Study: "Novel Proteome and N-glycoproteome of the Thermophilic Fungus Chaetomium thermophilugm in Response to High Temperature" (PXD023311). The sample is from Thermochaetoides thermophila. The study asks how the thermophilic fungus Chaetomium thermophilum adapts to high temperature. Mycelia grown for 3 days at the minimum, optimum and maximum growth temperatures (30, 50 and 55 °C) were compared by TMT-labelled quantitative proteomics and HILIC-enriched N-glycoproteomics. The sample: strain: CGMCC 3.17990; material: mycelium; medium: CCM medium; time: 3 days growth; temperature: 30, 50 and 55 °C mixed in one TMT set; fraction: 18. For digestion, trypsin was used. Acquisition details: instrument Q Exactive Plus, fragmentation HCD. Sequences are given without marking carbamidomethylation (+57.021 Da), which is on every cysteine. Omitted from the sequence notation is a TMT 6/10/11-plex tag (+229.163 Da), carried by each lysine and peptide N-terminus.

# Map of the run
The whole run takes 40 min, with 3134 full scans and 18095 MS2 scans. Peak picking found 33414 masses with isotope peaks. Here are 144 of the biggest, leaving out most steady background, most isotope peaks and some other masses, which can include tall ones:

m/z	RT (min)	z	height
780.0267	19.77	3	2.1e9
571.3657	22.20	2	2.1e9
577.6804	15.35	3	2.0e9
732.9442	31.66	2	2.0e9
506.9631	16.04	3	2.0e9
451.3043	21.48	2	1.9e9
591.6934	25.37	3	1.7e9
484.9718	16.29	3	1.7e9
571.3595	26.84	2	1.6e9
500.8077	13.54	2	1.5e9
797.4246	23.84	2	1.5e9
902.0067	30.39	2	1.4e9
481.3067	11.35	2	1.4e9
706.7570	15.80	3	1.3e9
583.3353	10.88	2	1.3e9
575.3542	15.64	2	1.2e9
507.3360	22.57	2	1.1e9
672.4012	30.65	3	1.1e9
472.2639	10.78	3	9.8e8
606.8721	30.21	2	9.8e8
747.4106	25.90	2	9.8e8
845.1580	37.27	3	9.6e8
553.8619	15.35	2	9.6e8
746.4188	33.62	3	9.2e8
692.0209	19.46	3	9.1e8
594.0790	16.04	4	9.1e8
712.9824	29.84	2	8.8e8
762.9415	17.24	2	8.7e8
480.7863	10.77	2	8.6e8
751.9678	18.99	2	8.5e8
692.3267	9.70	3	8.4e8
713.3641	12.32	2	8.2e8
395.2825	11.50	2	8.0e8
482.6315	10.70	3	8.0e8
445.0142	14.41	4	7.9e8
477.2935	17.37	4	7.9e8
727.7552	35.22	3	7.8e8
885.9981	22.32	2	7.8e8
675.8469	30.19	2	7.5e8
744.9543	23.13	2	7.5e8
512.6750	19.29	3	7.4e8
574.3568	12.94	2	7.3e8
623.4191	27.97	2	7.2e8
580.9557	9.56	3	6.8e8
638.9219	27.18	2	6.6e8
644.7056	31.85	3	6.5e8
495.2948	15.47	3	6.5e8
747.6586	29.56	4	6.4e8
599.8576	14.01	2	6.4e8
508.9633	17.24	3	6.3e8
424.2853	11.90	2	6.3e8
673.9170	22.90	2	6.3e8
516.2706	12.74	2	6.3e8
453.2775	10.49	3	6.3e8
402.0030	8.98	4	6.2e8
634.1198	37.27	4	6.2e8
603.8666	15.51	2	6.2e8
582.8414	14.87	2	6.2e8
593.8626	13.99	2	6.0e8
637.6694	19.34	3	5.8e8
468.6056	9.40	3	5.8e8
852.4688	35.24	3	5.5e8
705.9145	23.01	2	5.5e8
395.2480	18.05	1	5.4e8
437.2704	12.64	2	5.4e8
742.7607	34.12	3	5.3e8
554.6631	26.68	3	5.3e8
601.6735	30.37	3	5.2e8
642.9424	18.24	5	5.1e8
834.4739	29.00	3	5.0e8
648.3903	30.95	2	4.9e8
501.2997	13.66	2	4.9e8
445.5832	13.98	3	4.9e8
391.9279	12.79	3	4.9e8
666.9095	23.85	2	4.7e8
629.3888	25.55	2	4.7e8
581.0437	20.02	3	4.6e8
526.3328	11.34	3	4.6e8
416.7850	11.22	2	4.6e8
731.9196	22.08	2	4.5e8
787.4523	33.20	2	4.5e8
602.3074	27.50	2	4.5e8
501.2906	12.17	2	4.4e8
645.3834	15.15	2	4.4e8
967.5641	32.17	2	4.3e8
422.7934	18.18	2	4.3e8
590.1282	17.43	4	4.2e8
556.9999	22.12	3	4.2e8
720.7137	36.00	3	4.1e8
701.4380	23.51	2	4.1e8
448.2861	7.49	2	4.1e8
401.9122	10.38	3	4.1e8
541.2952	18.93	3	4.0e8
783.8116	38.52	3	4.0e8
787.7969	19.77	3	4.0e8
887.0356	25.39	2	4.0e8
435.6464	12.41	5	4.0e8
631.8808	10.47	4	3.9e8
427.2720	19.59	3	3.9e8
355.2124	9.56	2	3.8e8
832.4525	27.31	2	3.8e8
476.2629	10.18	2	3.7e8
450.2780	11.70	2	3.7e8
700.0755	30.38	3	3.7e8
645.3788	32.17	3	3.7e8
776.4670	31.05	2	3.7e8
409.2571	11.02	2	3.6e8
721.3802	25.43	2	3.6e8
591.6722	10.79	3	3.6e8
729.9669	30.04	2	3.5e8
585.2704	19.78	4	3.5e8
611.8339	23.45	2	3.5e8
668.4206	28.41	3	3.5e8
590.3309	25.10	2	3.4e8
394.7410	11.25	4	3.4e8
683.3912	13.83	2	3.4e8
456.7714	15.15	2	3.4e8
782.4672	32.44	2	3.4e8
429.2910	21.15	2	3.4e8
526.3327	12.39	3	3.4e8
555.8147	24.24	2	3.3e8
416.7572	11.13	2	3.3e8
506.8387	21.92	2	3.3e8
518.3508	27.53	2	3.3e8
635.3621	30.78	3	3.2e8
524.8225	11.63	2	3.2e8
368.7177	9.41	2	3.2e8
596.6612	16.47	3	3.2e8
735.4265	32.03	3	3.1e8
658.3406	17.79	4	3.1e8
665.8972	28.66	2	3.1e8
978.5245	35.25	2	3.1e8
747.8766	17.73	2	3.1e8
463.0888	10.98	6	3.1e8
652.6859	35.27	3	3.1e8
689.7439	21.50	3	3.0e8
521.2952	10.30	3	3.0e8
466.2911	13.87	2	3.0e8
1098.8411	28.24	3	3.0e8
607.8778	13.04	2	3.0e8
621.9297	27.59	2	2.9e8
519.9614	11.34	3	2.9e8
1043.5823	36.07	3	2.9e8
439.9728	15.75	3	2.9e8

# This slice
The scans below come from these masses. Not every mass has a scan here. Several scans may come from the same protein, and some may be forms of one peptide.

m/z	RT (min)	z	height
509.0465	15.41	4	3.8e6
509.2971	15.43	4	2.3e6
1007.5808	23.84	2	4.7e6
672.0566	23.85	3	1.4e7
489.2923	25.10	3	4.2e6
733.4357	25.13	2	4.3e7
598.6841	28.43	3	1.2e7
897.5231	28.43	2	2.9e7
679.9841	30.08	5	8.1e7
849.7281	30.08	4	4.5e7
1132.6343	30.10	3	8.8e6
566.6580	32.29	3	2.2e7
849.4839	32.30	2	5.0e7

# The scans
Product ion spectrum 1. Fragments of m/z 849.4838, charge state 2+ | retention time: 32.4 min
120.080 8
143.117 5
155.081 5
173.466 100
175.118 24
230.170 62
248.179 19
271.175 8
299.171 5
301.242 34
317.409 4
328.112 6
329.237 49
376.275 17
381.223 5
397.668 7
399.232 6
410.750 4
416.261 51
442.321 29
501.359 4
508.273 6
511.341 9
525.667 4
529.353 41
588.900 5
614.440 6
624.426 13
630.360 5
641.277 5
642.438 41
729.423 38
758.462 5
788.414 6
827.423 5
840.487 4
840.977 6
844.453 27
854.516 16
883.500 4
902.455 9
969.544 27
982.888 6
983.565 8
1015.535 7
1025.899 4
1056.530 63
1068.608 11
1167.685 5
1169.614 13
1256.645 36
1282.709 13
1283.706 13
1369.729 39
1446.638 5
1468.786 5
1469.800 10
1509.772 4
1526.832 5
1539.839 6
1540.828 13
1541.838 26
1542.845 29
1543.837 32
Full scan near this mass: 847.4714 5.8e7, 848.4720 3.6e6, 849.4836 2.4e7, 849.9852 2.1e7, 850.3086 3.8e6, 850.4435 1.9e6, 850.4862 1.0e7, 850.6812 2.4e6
Ranked matches:
1. VLSLPDDVVDQLR: firm
Assigned peaks: 175.12 -> y1+, 230.17 -> whole tag, 271.18 -> y2-NH3+, 301.24 -> a1+, 328.11 -> internal PDD, 329.24 -> b1+, 399.23 -> y3-NH3+, 416.26 -> y3+, 442.32 -> b2+, 501.36 -> a3+, 511.34 -> b3-H2O+, 529.35 -> b3+, 614.44 -> a4+, 624.43 -> b4-H2O+, 630.36 -> y5+, 641.28 -> internal PDDVVD, 642.44 -> b4+, 729.42 -> y6+, 827.42 -> y7-NH3+, 840.98 -> parent-NH3++, 844.45 -> y7+, 854.52 -> b6+, 969.54 -> b7+, 1056.53 -> y9+, 1068.61 -> b8+, 1167.69 -> b9+, 1169.61 -> y10+, 1256.65 -> y11+, 1282.71 -> b10+, 1283.71 -> b10+ M+1, 1369.73 -> y12+

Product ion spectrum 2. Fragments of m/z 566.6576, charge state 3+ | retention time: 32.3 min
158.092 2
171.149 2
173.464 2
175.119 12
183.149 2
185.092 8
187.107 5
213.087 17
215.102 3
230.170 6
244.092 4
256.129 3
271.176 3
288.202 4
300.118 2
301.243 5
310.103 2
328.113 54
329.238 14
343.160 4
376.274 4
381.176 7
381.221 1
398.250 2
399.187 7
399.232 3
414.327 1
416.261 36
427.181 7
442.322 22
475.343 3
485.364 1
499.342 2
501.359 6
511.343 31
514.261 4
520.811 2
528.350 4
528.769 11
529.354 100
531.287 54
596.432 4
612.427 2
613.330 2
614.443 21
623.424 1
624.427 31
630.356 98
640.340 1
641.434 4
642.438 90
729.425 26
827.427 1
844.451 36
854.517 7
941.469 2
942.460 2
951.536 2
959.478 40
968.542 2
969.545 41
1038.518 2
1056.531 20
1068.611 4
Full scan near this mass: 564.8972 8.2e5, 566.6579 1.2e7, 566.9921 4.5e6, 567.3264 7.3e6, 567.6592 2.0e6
Same neutral mass as scan 1, at another charge and at about the same time. Shared peaks include scan 1's b7+, b8+, y1+, y3+, y5+, y6+, y7+ and y9+.
Ranked matches:
1. VLSLPDDVVDQLR: firm
Assigned peaks: 158.09 -> y1-NH3+, 175.12 -> y1+, 185.09 -> internal PD-CO, 187.11 -> internal DV-CO, 213.09 -> internal PD, 215.10 -> internal DV, 230.17 -> whole tag, 244.09 -> internal DQ, 271.18 -> y2-NH3+, 288.20 -> y2+, 301.24 -> a1+, 328.11 -> internal PDD, 329.24 -> b1+, 343.16 -> internal VDQ, 398.25 -> y3-H2O+, 399.23 -> y3-NH3+, 414.33 -> a2+, 416.26 -> y3+, 427.18 -> internal PDDV, 442.32 -> b2+, 501.36 -> a3+, 511.34 -> b3-H2O+, 514.26 -> y4-NH3+, 528.77 -> y9++, 529.35 -> b3+, 531.29 -> y4+, 613.33 -> y5-NH3+, 614.44 -> a4+, 624.43 -> b4-H2O+, 630.36 -> y5+, 642.44 -> b4+, 729.43 -> y6+, 827.43 -> y7-NH3+, 844.45 -> y7+, 854.52 -> b6+, 941.47 -> y8-H2O+, 942.46 -> y8-NH3+, 951.54 -> b7-H2O+, 959.48 -> y8+, 969.55 -> b7+, 1038.52 -> y9-H2O+, 1056.53 -> y9+, 1068.61 -> b8+

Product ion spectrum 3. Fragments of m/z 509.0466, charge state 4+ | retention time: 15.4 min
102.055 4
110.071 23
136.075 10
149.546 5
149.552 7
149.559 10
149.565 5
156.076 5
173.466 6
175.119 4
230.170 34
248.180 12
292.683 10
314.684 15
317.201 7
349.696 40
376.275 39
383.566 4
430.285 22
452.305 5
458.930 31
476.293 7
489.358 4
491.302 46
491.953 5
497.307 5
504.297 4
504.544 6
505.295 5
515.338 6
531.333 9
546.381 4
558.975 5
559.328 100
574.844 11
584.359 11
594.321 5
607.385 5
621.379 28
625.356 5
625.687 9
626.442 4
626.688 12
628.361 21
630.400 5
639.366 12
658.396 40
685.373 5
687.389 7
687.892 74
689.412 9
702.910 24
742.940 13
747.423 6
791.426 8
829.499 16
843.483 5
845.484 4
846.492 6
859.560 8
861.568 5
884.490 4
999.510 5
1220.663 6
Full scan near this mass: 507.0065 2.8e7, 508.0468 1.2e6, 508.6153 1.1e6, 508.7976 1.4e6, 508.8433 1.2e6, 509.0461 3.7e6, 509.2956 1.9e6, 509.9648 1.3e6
Ranked matches:
1. SIEVPEKYHDK selected as M+1: firm
Assigned peaks: 102.06 -> E immonium, 110.07 -> H immonium, 136.08 -> Y immonium, 230.17 -> whole tag, 314.68 -> y3++, 317.20 -> b1+, 376.28 -> y1+, 383.57 -> y5+++, 430.29 -> b2+, 458.93 -> y7+++, 491.30 -> y2+, 491.95 -> y8+++, 504.30 -> parent-H2O++++, 504.54 -> parent-NH3++++, 531.33 -> a3+, 559.33 -> b3+, 574.84 -> y5++, 584.36 -> internal PEK, 621.38 -> b7++, 628.36 -> y3+, 630.40 -> a4+, 639.37 -> y6++, 658.40 -> b4+, 687.89 -> y7++, 702.91 -> b8++, 747.42 -> internal PEKY, 791.43 -> y4+, 884.49 -> b6+, 999.51 -> internal PEKYHD

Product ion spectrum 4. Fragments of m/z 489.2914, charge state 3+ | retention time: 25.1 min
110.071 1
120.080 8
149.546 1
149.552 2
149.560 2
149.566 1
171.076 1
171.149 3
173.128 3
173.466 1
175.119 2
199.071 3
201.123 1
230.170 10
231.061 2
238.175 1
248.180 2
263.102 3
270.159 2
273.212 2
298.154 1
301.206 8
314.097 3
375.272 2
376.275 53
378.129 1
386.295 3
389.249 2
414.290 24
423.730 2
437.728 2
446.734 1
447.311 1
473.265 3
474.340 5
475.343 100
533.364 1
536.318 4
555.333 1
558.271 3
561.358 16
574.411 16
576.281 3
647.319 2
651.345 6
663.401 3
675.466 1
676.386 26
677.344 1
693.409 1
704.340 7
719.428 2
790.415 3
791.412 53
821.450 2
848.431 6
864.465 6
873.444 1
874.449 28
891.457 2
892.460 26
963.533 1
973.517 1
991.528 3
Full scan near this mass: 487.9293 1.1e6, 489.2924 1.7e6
Ranked matches:
1. AIFDDTVVK: firm
Assigned peaks: 120.08 -> F immonium, 173.13 -> internal TV-CO, 201.12 -> internal TV, 230.17 -> whole tag, 231.06 -> internal DD, 238.18 -> y2++, 263.10 -> internal FD, 273.21 -> a1+, 301.21 -> b1+, 376.28 -> y1+, 378.13 -> internal FDD, 386.30 -> a2+, 414.29 -> b2+, 475.34 -> y2+, 533.36 -> a3+, 561.36 -> b3+, 574.41 -> y3+, 676.39 -> b4+, 791.41 -> b5+, 864.47 -> a6+, 874.45 -> b6-H2O+, 892.46 -> b6+, 963.53 -> a7+, 973.52 -> b7-H2O+, 991.53 -> b7+

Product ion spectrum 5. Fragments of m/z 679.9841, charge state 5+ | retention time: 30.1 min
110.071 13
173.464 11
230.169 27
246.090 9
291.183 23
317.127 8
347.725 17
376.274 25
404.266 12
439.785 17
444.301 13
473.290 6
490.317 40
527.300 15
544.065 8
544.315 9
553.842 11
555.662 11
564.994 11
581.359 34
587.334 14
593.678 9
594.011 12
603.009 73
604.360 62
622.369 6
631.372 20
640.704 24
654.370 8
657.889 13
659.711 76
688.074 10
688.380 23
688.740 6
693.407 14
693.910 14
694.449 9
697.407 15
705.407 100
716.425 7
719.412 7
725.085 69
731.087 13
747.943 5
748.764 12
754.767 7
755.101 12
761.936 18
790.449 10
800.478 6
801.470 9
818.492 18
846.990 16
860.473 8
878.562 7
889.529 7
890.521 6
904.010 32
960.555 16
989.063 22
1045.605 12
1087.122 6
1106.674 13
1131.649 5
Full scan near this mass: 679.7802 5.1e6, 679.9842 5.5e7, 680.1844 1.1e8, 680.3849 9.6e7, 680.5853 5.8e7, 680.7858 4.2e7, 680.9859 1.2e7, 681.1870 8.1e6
Ranked matches:
1. TIHILAIDHAAHGLNIGLTAMNALTNNK: firm
Assigned peaks: 110.07 -> H immonium, 230.17 -> whole tag, 246.09 -> internal MN, 291.18 -> b3++, 317.13 -> internal AMN, 347.73 -> b4++, 376.27 -> y1+, 404.27 -> b5++, 439.79 -> b6++, 444.30 -> b2+, 473.29 -> y2-NH3+, 490.32 -> y2+, 527.30 -> b13+++, 553.84 -> b8++, 564.99 -> b14+++, 581.36 -> b3+, 587.33 -> y3-NH3+, 603.01 -> b15+++, 604.36 -> y3+, 622.37 -> b9++, 640.70 -> b16+++, 657.89 -> b10++, 659.71 -> b17+++, 688.38 -> y4-NH3+, 693.41 -> b11++, 693.91 -> b11++ M+1, 694.45 -> b4+, 697.41 -> b18+++, 705.41 -> y4+, 731.09 -> b19+++, 754.77 -> b20+++, 755.10 -> b20+++ M+1, 761.94 -> b12++, 790.45 -> b13++, 800.48 -> y5-H2O+, 801.47 -> y5-NH3+, 818.49 -> y5+, 846.99 -> b14++, 878.56 -> b6+, 889.53 -> y6+, 904.01 -> b15++, 960.56 -> b16++, 989.06 -> b17++, 1045.61 -> b18++, 1087.12 -> b19-H2O++, 1106.67 -> b8+, 1131.65 -> b20++

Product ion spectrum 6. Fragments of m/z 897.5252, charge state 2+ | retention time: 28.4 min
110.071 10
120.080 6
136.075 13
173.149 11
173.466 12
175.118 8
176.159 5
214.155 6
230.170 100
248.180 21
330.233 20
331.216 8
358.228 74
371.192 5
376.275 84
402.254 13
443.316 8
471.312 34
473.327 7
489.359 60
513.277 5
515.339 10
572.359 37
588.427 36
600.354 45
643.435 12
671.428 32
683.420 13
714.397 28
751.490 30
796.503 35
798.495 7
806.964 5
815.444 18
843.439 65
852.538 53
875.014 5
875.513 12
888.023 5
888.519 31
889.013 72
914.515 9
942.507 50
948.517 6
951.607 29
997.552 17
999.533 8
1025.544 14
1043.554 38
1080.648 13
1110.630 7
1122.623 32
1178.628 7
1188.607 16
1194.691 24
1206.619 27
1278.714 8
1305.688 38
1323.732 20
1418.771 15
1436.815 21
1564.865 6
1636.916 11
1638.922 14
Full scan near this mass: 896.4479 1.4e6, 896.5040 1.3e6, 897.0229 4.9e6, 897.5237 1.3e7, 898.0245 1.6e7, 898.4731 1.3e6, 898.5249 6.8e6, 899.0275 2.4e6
Ranked matches:
1. QLENEVTYVLK: firm
Assigned peaks: 136.08 -> Y immonium, 230.17 -> whole tag, 330.23 -> a1+, 358.23 -> b1+, 376.28 -> y1+, 443.32 -> a2+, 471.31 -> b2+, 489.36 -> y2+, 572.36 -> a3+, 588.43 -> y3+, 600.35 -> b3+, 714.40 -> b4+, 751.49 -> y4+, 815.44 -> a5+, 843.44 -> b5+, 852.54 -> y5+, 888.52 -> parent-H2O++, 889.01 -> parent-NH3++, 914.52 -> a6+, 942.51 -> b6+, 951.61 -> y6+, 1025.54 -> b7-H2O+, 1043.55 -> b7+, 1080.65 -> y7+, 1178.63 -> a8+, 1188.61 -> b8-H2O+, 1194.69 -> y8+, 1206.62 -> b8+, 1305.69 -> b9+, 1323.73 -> y9+, 1418.77 -> b10+, 1436.82 -> y10+

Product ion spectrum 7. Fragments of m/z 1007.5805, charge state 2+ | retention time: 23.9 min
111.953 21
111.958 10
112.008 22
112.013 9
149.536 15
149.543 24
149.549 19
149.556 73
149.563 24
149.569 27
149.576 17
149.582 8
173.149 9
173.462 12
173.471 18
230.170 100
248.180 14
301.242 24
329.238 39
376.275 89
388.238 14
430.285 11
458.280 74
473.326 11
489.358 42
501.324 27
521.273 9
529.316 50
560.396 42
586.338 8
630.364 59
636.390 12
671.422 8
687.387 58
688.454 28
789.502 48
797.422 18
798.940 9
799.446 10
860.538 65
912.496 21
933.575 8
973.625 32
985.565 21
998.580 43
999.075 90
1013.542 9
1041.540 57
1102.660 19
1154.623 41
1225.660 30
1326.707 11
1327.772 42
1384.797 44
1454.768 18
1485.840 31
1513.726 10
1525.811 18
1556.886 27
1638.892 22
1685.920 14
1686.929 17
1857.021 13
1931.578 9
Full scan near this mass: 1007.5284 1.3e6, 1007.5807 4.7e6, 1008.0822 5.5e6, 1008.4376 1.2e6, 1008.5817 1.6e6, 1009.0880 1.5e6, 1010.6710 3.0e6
Ranked matches:
1. VEATGPQEIATQALK: firm
Assigned peaks: 230.17 -> whole tag, 301.24 -> a1+, 329.24 -> b1+, 376.28 -> y1+, 430.29 -> a2+, 458.28 -> b2+, 489.36 -> y2+, 501.32 -> a3+, 529.32 -> b3+, 560.40 -> y3+, 630.36 -> b4+, 671.42 -> y4-NH3+, 687.39 -> b5+, 688.45 -> y4+, 789.50 -> y5+, 860.54 -> y6+, 912.50 -> b7+, 973.63 -> y7+, 998.58 -> parent-H2O++, 999.08 -> parent-NH3++, 1013.54 -> a8+, 1041.54 -> b8+, 1102.66 -> y8+, 1154.62 -> b9+, 1225.66 -> b10+, 1326.71 -> b11+, 1327.77 -> y10+, 1384.80 -> y11+, 1454.77 -> b12+, 1485.84 -> y12+, 1525.81 -> b13+, 1556.89 -> y13+, 1638.89 -> b14+, 1685.92 -> y14+, 1686.93 -> y14+ M+1

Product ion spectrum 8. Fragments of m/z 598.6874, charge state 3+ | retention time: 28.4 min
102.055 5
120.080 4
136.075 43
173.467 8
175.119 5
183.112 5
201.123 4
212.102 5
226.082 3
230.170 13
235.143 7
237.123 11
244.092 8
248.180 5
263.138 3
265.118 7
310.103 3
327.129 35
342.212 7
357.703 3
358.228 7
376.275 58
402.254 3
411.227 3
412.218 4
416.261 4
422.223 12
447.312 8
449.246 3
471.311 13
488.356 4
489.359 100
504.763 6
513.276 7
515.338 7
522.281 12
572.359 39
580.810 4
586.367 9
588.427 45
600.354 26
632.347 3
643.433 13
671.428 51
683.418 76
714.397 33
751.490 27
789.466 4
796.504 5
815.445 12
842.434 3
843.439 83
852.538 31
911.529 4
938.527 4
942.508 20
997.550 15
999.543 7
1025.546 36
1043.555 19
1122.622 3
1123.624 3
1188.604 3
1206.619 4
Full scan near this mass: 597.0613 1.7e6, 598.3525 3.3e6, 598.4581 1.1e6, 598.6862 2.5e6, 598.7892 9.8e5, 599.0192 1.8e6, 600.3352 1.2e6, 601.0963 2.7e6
Same neutral mass as scan 6, in a different charge state and at about the same time. Recurring here: scan 6's b6+, b7+, b8+, y1+, y2+, y3+, y4+ and y5+.
Ranked matches:
1. QLENEVTYVLK: good
Assigned peaks: 102.06 -> E immonium, 136.08 -> Y immonium, 183.11 -> internal VT-H2O, 201.12 -> internal VT, 226.08 -> internal EN-H2O, 230.17 -> whole tag, 235.14 -> internal YV-CO, 237.12 -> internal TY-CO, 244.09 -> internal EN, 263.14 -> internal YV, 265.12 -> internal TY, 358.23 -> b1+, 376.28 -> y1+, 471.31 -> b2+, 489.36 -> y2+, 572.36 -> a3+, 588.43 -> y3+, 600.35 -> b3+, 714.40 -> b4+, 751.49 -> y4+, 815.45 -> a5+, 843.44 -> b5+, 852.54 -> y5+, 942.51 -> b6+, 1025.55 -> b7-H2O+, 1043.56 -> b7+, 1188.60 -> b8-H2O+, 1206.62 -> b8+
Probable second peptide in the scan: TALGVPNDIPGLGIAR, 3+, precursor 598.35. Ions: 175.12 -> y1+, 402.25 -> b2+, 416.26 -> y4+, 515.34 -> b3+, 586.37 -> y6+, 671.43 -> b5+, 683.42 -> y7+, 796.50 -> y8+, 911.53 -> y9+, 997.55 -> b8+, 1122.62 -> y11+

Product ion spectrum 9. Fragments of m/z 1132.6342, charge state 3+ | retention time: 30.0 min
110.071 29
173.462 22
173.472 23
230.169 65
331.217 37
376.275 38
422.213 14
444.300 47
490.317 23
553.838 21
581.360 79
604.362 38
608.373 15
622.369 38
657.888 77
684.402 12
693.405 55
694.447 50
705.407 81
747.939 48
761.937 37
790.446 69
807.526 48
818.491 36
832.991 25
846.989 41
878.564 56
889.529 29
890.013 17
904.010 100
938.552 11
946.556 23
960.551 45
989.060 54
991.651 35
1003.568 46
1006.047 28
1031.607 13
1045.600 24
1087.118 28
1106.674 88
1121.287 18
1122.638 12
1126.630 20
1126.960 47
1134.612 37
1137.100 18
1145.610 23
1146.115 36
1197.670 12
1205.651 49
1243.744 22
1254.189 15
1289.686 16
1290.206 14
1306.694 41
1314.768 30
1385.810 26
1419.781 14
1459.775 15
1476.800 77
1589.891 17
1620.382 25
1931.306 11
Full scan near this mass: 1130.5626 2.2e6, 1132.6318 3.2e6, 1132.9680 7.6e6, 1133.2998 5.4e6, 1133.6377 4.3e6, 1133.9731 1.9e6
Same neutral mass as scan 5, in a different charge state and at about the same time. Shared peaks include scan 5's b17++, b18++, y1+, y2+, y3+, y4+, y5+ and y6+.
Ranked matches:
1. TIHILAIDHAAHGLNIGLTAMNALTNNK: firm
Assigned peaks: 110.07 -> H immonium, 230.17 -> whole tag, 331.22 -> b1+, 376.28 -> y1+, 422.21 -> internal HGLN, 444.30 -> b2+, 490.32 -> y2+, 553.84 -> b8++, 581.36 -> b3+, 604.36 -> y3+, 622.37 -> b9++, 657.89 -> b10++, 684.40 -> b11-H2O++, 693.41 -> b11++, 694.45 -> b4+, 705.41 -> y4+, 761.94 -> b12++, 790.45 -> b13++, 807.53 -> b5+, 818.49 -> y5+, 846.99 -> b14++, 878.56 -> b6+, 889.53 -> y6+, 904.01 -> b15++, 960.55 -> b16++, 989.06 -> b17++, 991.65 -> b7+, 1003.57 -> y7+, 1006.05 -> y17++, 1045.60 -> b18++, 1087.12 -> b19-H2O++, 1106.67 -> b8+, 1122.64 -> b20-H2O++, 1126.63 -> parent-H2O+++, 1126.96 -> parent-NH3+++, 1134.61 -> y8+, 1137.10 -> y20-NH3++, 1145.61 -> y20++, 1146.12 -> y20++ M+1, 1205.65 -> y9+, 1243.74 -> b9+, 1254.19 -> b22++, 1306.69 -> y10+, 1314.77 -> b10+, 1385.81 -> b11+, 1419.78 -> y11+, 1459.78 -> y12-NH3+, 1476.80 -> y12+, 1589.89 -> y13+

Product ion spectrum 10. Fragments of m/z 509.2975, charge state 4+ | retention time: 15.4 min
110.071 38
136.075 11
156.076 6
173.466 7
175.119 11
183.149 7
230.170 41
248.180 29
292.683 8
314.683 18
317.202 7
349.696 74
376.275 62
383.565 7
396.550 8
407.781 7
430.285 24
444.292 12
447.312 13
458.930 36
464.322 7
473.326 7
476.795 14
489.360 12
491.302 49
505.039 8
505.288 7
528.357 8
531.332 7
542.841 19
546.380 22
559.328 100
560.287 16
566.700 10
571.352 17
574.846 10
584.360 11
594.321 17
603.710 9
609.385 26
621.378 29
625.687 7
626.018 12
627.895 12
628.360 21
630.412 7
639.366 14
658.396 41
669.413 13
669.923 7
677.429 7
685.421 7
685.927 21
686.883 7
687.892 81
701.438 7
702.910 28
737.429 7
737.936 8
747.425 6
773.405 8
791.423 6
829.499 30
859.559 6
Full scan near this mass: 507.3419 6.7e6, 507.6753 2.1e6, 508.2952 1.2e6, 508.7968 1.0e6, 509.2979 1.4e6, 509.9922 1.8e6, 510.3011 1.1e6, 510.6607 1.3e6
Ranked matches:
1. SIEVPEKYHDK selected as M+2: firm
Assigned peaks: 110.07 -> H immonium, 136.08 -> Y immonium, 230.17 -> whole tag, 314.68 -> y3++, 317.20 -> b1+, 376.28 -> y1+, 383.57 -> y5+++, 430.29 -> b2+, 458.93 -> y7+++, 491.30 -> y2+, 531.33 -> a3+, 559.33 -> b3+, 574.85 -> y5++, 584.36 -> internal PEK, 621.38 -> b7++, 628.36 -> y3+, 639.37 -> y6++, 658.40 -> b4+, 687.89 -> y7++, 702.91 -> b8++, 737.43 -> y8++, 737.94 -> y8++ M+1, 747.43 -> internal PEKY, 791.42 -> y4+

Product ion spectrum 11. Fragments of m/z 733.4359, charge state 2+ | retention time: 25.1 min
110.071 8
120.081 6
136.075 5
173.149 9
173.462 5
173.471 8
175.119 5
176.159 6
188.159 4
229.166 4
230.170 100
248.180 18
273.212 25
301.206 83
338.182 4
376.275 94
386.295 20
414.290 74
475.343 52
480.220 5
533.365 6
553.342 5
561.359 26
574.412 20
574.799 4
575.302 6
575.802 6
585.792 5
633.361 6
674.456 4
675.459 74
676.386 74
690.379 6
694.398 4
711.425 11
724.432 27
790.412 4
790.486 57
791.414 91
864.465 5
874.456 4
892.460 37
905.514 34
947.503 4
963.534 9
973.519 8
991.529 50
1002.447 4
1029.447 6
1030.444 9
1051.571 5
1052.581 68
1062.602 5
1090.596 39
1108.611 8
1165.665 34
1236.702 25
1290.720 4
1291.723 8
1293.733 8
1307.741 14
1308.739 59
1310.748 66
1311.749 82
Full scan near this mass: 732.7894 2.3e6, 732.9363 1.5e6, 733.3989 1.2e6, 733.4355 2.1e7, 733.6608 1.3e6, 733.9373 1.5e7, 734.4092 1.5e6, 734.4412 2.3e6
The same neutral mass as scan 4, at another charge and at about the same time. Recurring here: scan 4's b3+, b4+, b5+, b6+, b7+, y1+, y2+ and y3+.
Ranked matches:
1. AIFDDTVVK: firm
Assigned peaks: 120.08 -> F immonium, 230.17 -> whole tag, 273.21 -> a1+, 301.21 -> b1+, 376.28 -> y1+, 386.30 -> a2+, 414.29 -> b2+, 475.34 -> y2+, 533.37 -> a3+, 561.36 -> b3+, 574.41 -> y3+, 675.46 -> y4+, 676.39 -> b4+, 724.43 -> parent-H2O++, 790.49 -> y5+, 791.41 -> b5+, 864.47 -> a6+, 874.46 -> b6-H2O+, 892.46 -> b6+, 905.51 -> y6+, 963.53 -> a7+, 973.52 -> b7-H2O+, 991.53 -> b7+, 1052.58 -> y7+, 1062.60 -> a8+, 1090.60 -> b8+, 1165.67 -> y8+

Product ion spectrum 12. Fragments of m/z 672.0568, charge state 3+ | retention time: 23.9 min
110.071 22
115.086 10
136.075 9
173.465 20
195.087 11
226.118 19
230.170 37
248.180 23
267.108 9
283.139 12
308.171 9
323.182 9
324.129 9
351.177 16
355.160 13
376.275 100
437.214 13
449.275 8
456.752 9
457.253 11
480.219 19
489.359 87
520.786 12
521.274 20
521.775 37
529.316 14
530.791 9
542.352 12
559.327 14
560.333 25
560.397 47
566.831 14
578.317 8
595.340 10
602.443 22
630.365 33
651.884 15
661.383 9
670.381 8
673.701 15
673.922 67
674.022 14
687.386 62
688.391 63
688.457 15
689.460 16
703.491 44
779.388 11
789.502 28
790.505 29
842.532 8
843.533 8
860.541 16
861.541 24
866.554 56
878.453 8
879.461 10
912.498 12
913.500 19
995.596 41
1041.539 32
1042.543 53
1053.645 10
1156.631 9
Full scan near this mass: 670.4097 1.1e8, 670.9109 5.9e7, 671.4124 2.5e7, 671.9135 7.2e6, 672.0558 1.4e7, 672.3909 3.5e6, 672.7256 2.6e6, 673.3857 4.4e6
The same neutral mass as scan 7, in a different charge state and at about the same time. The peaks in common include scan 7's b7+, b8+, y1+, y2+, y3+, y4+, y5+ and y6+.
Ranked matches:
1. VEATGPQEIATQALK: firm
Assigned peaks: 230.17 -> whole tag, 283.14 -> internal GPQ, 355.16 -> internal PQE, 376.28 -> y1+, 489.36 -> y2+, 529.32 -> b3+, 560.40 -> y3+, 630.37 -> b4+, 687.39 -> b5+, 688.46 -> y4+, 789.50 -> y5+, 842.53 -> y6-H2O+, 843.53 -> y6-H2O+ M+1, 860.54 -> y6+, 912.50 -> b7+, 1041.54 -> b8+

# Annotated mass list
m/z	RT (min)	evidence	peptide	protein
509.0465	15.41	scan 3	SIEVPEKYHDK selected as M+1	Putative SCP160 protein (G0S906)
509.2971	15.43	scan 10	SIEVPEKYHDK selected as M+2	Putative SCP160 protein (G0S906)
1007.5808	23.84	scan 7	VEATGPQEIATQALK	Putative SCP160 protein (G0S906)
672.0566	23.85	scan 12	VEATGPQEIATQALK	Putative SCP160 protein (G0S906)
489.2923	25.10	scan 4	AIFDDTVVK	Putative SCP160 protein (G0S906)
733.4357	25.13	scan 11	AIFDDTVVK	Putative SCP160 protein (G0S906)
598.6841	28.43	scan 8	QLENEVTYVLK	Putative SCP160 protein (G0S906)
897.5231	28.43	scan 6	QLENEVTYVLK	Putative SCP160 protein (G0S906)
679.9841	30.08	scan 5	TIHILAIDHAAHGLNIGLTAMNALTNNK	Uncharacterized protein (G0SH28)
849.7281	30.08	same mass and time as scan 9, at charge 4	TIHILAIDHAAHGLNIGLTAMNALTNNK	Uncharacterized protein (G0SH28)
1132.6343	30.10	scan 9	TIHILAIDHAAHGLNIGLTAMNALTNNK	Uncharacterized protein (G0SH28)
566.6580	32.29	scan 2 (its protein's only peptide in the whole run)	VLSLPDDVVDQLR	Small ribosomal subunit protein mS29 (G0SCH5) (rests on one peptide)
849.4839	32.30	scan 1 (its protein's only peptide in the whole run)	VLSLPDDVVDQLR	Small ribosomal subunit protein mS29 (G0SCH5) (rests on one peptide)

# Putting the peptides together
- Scans 3, 4, 6, 7, 8, 10, 11 and 12: 4 peptides of Putative SCP160 protein (CTHT_0044100, G0S906, Chaetomium thermophilum). These scans cover residues 186-200, 631-641, 763-773 and 928-936 of its 1279 residues.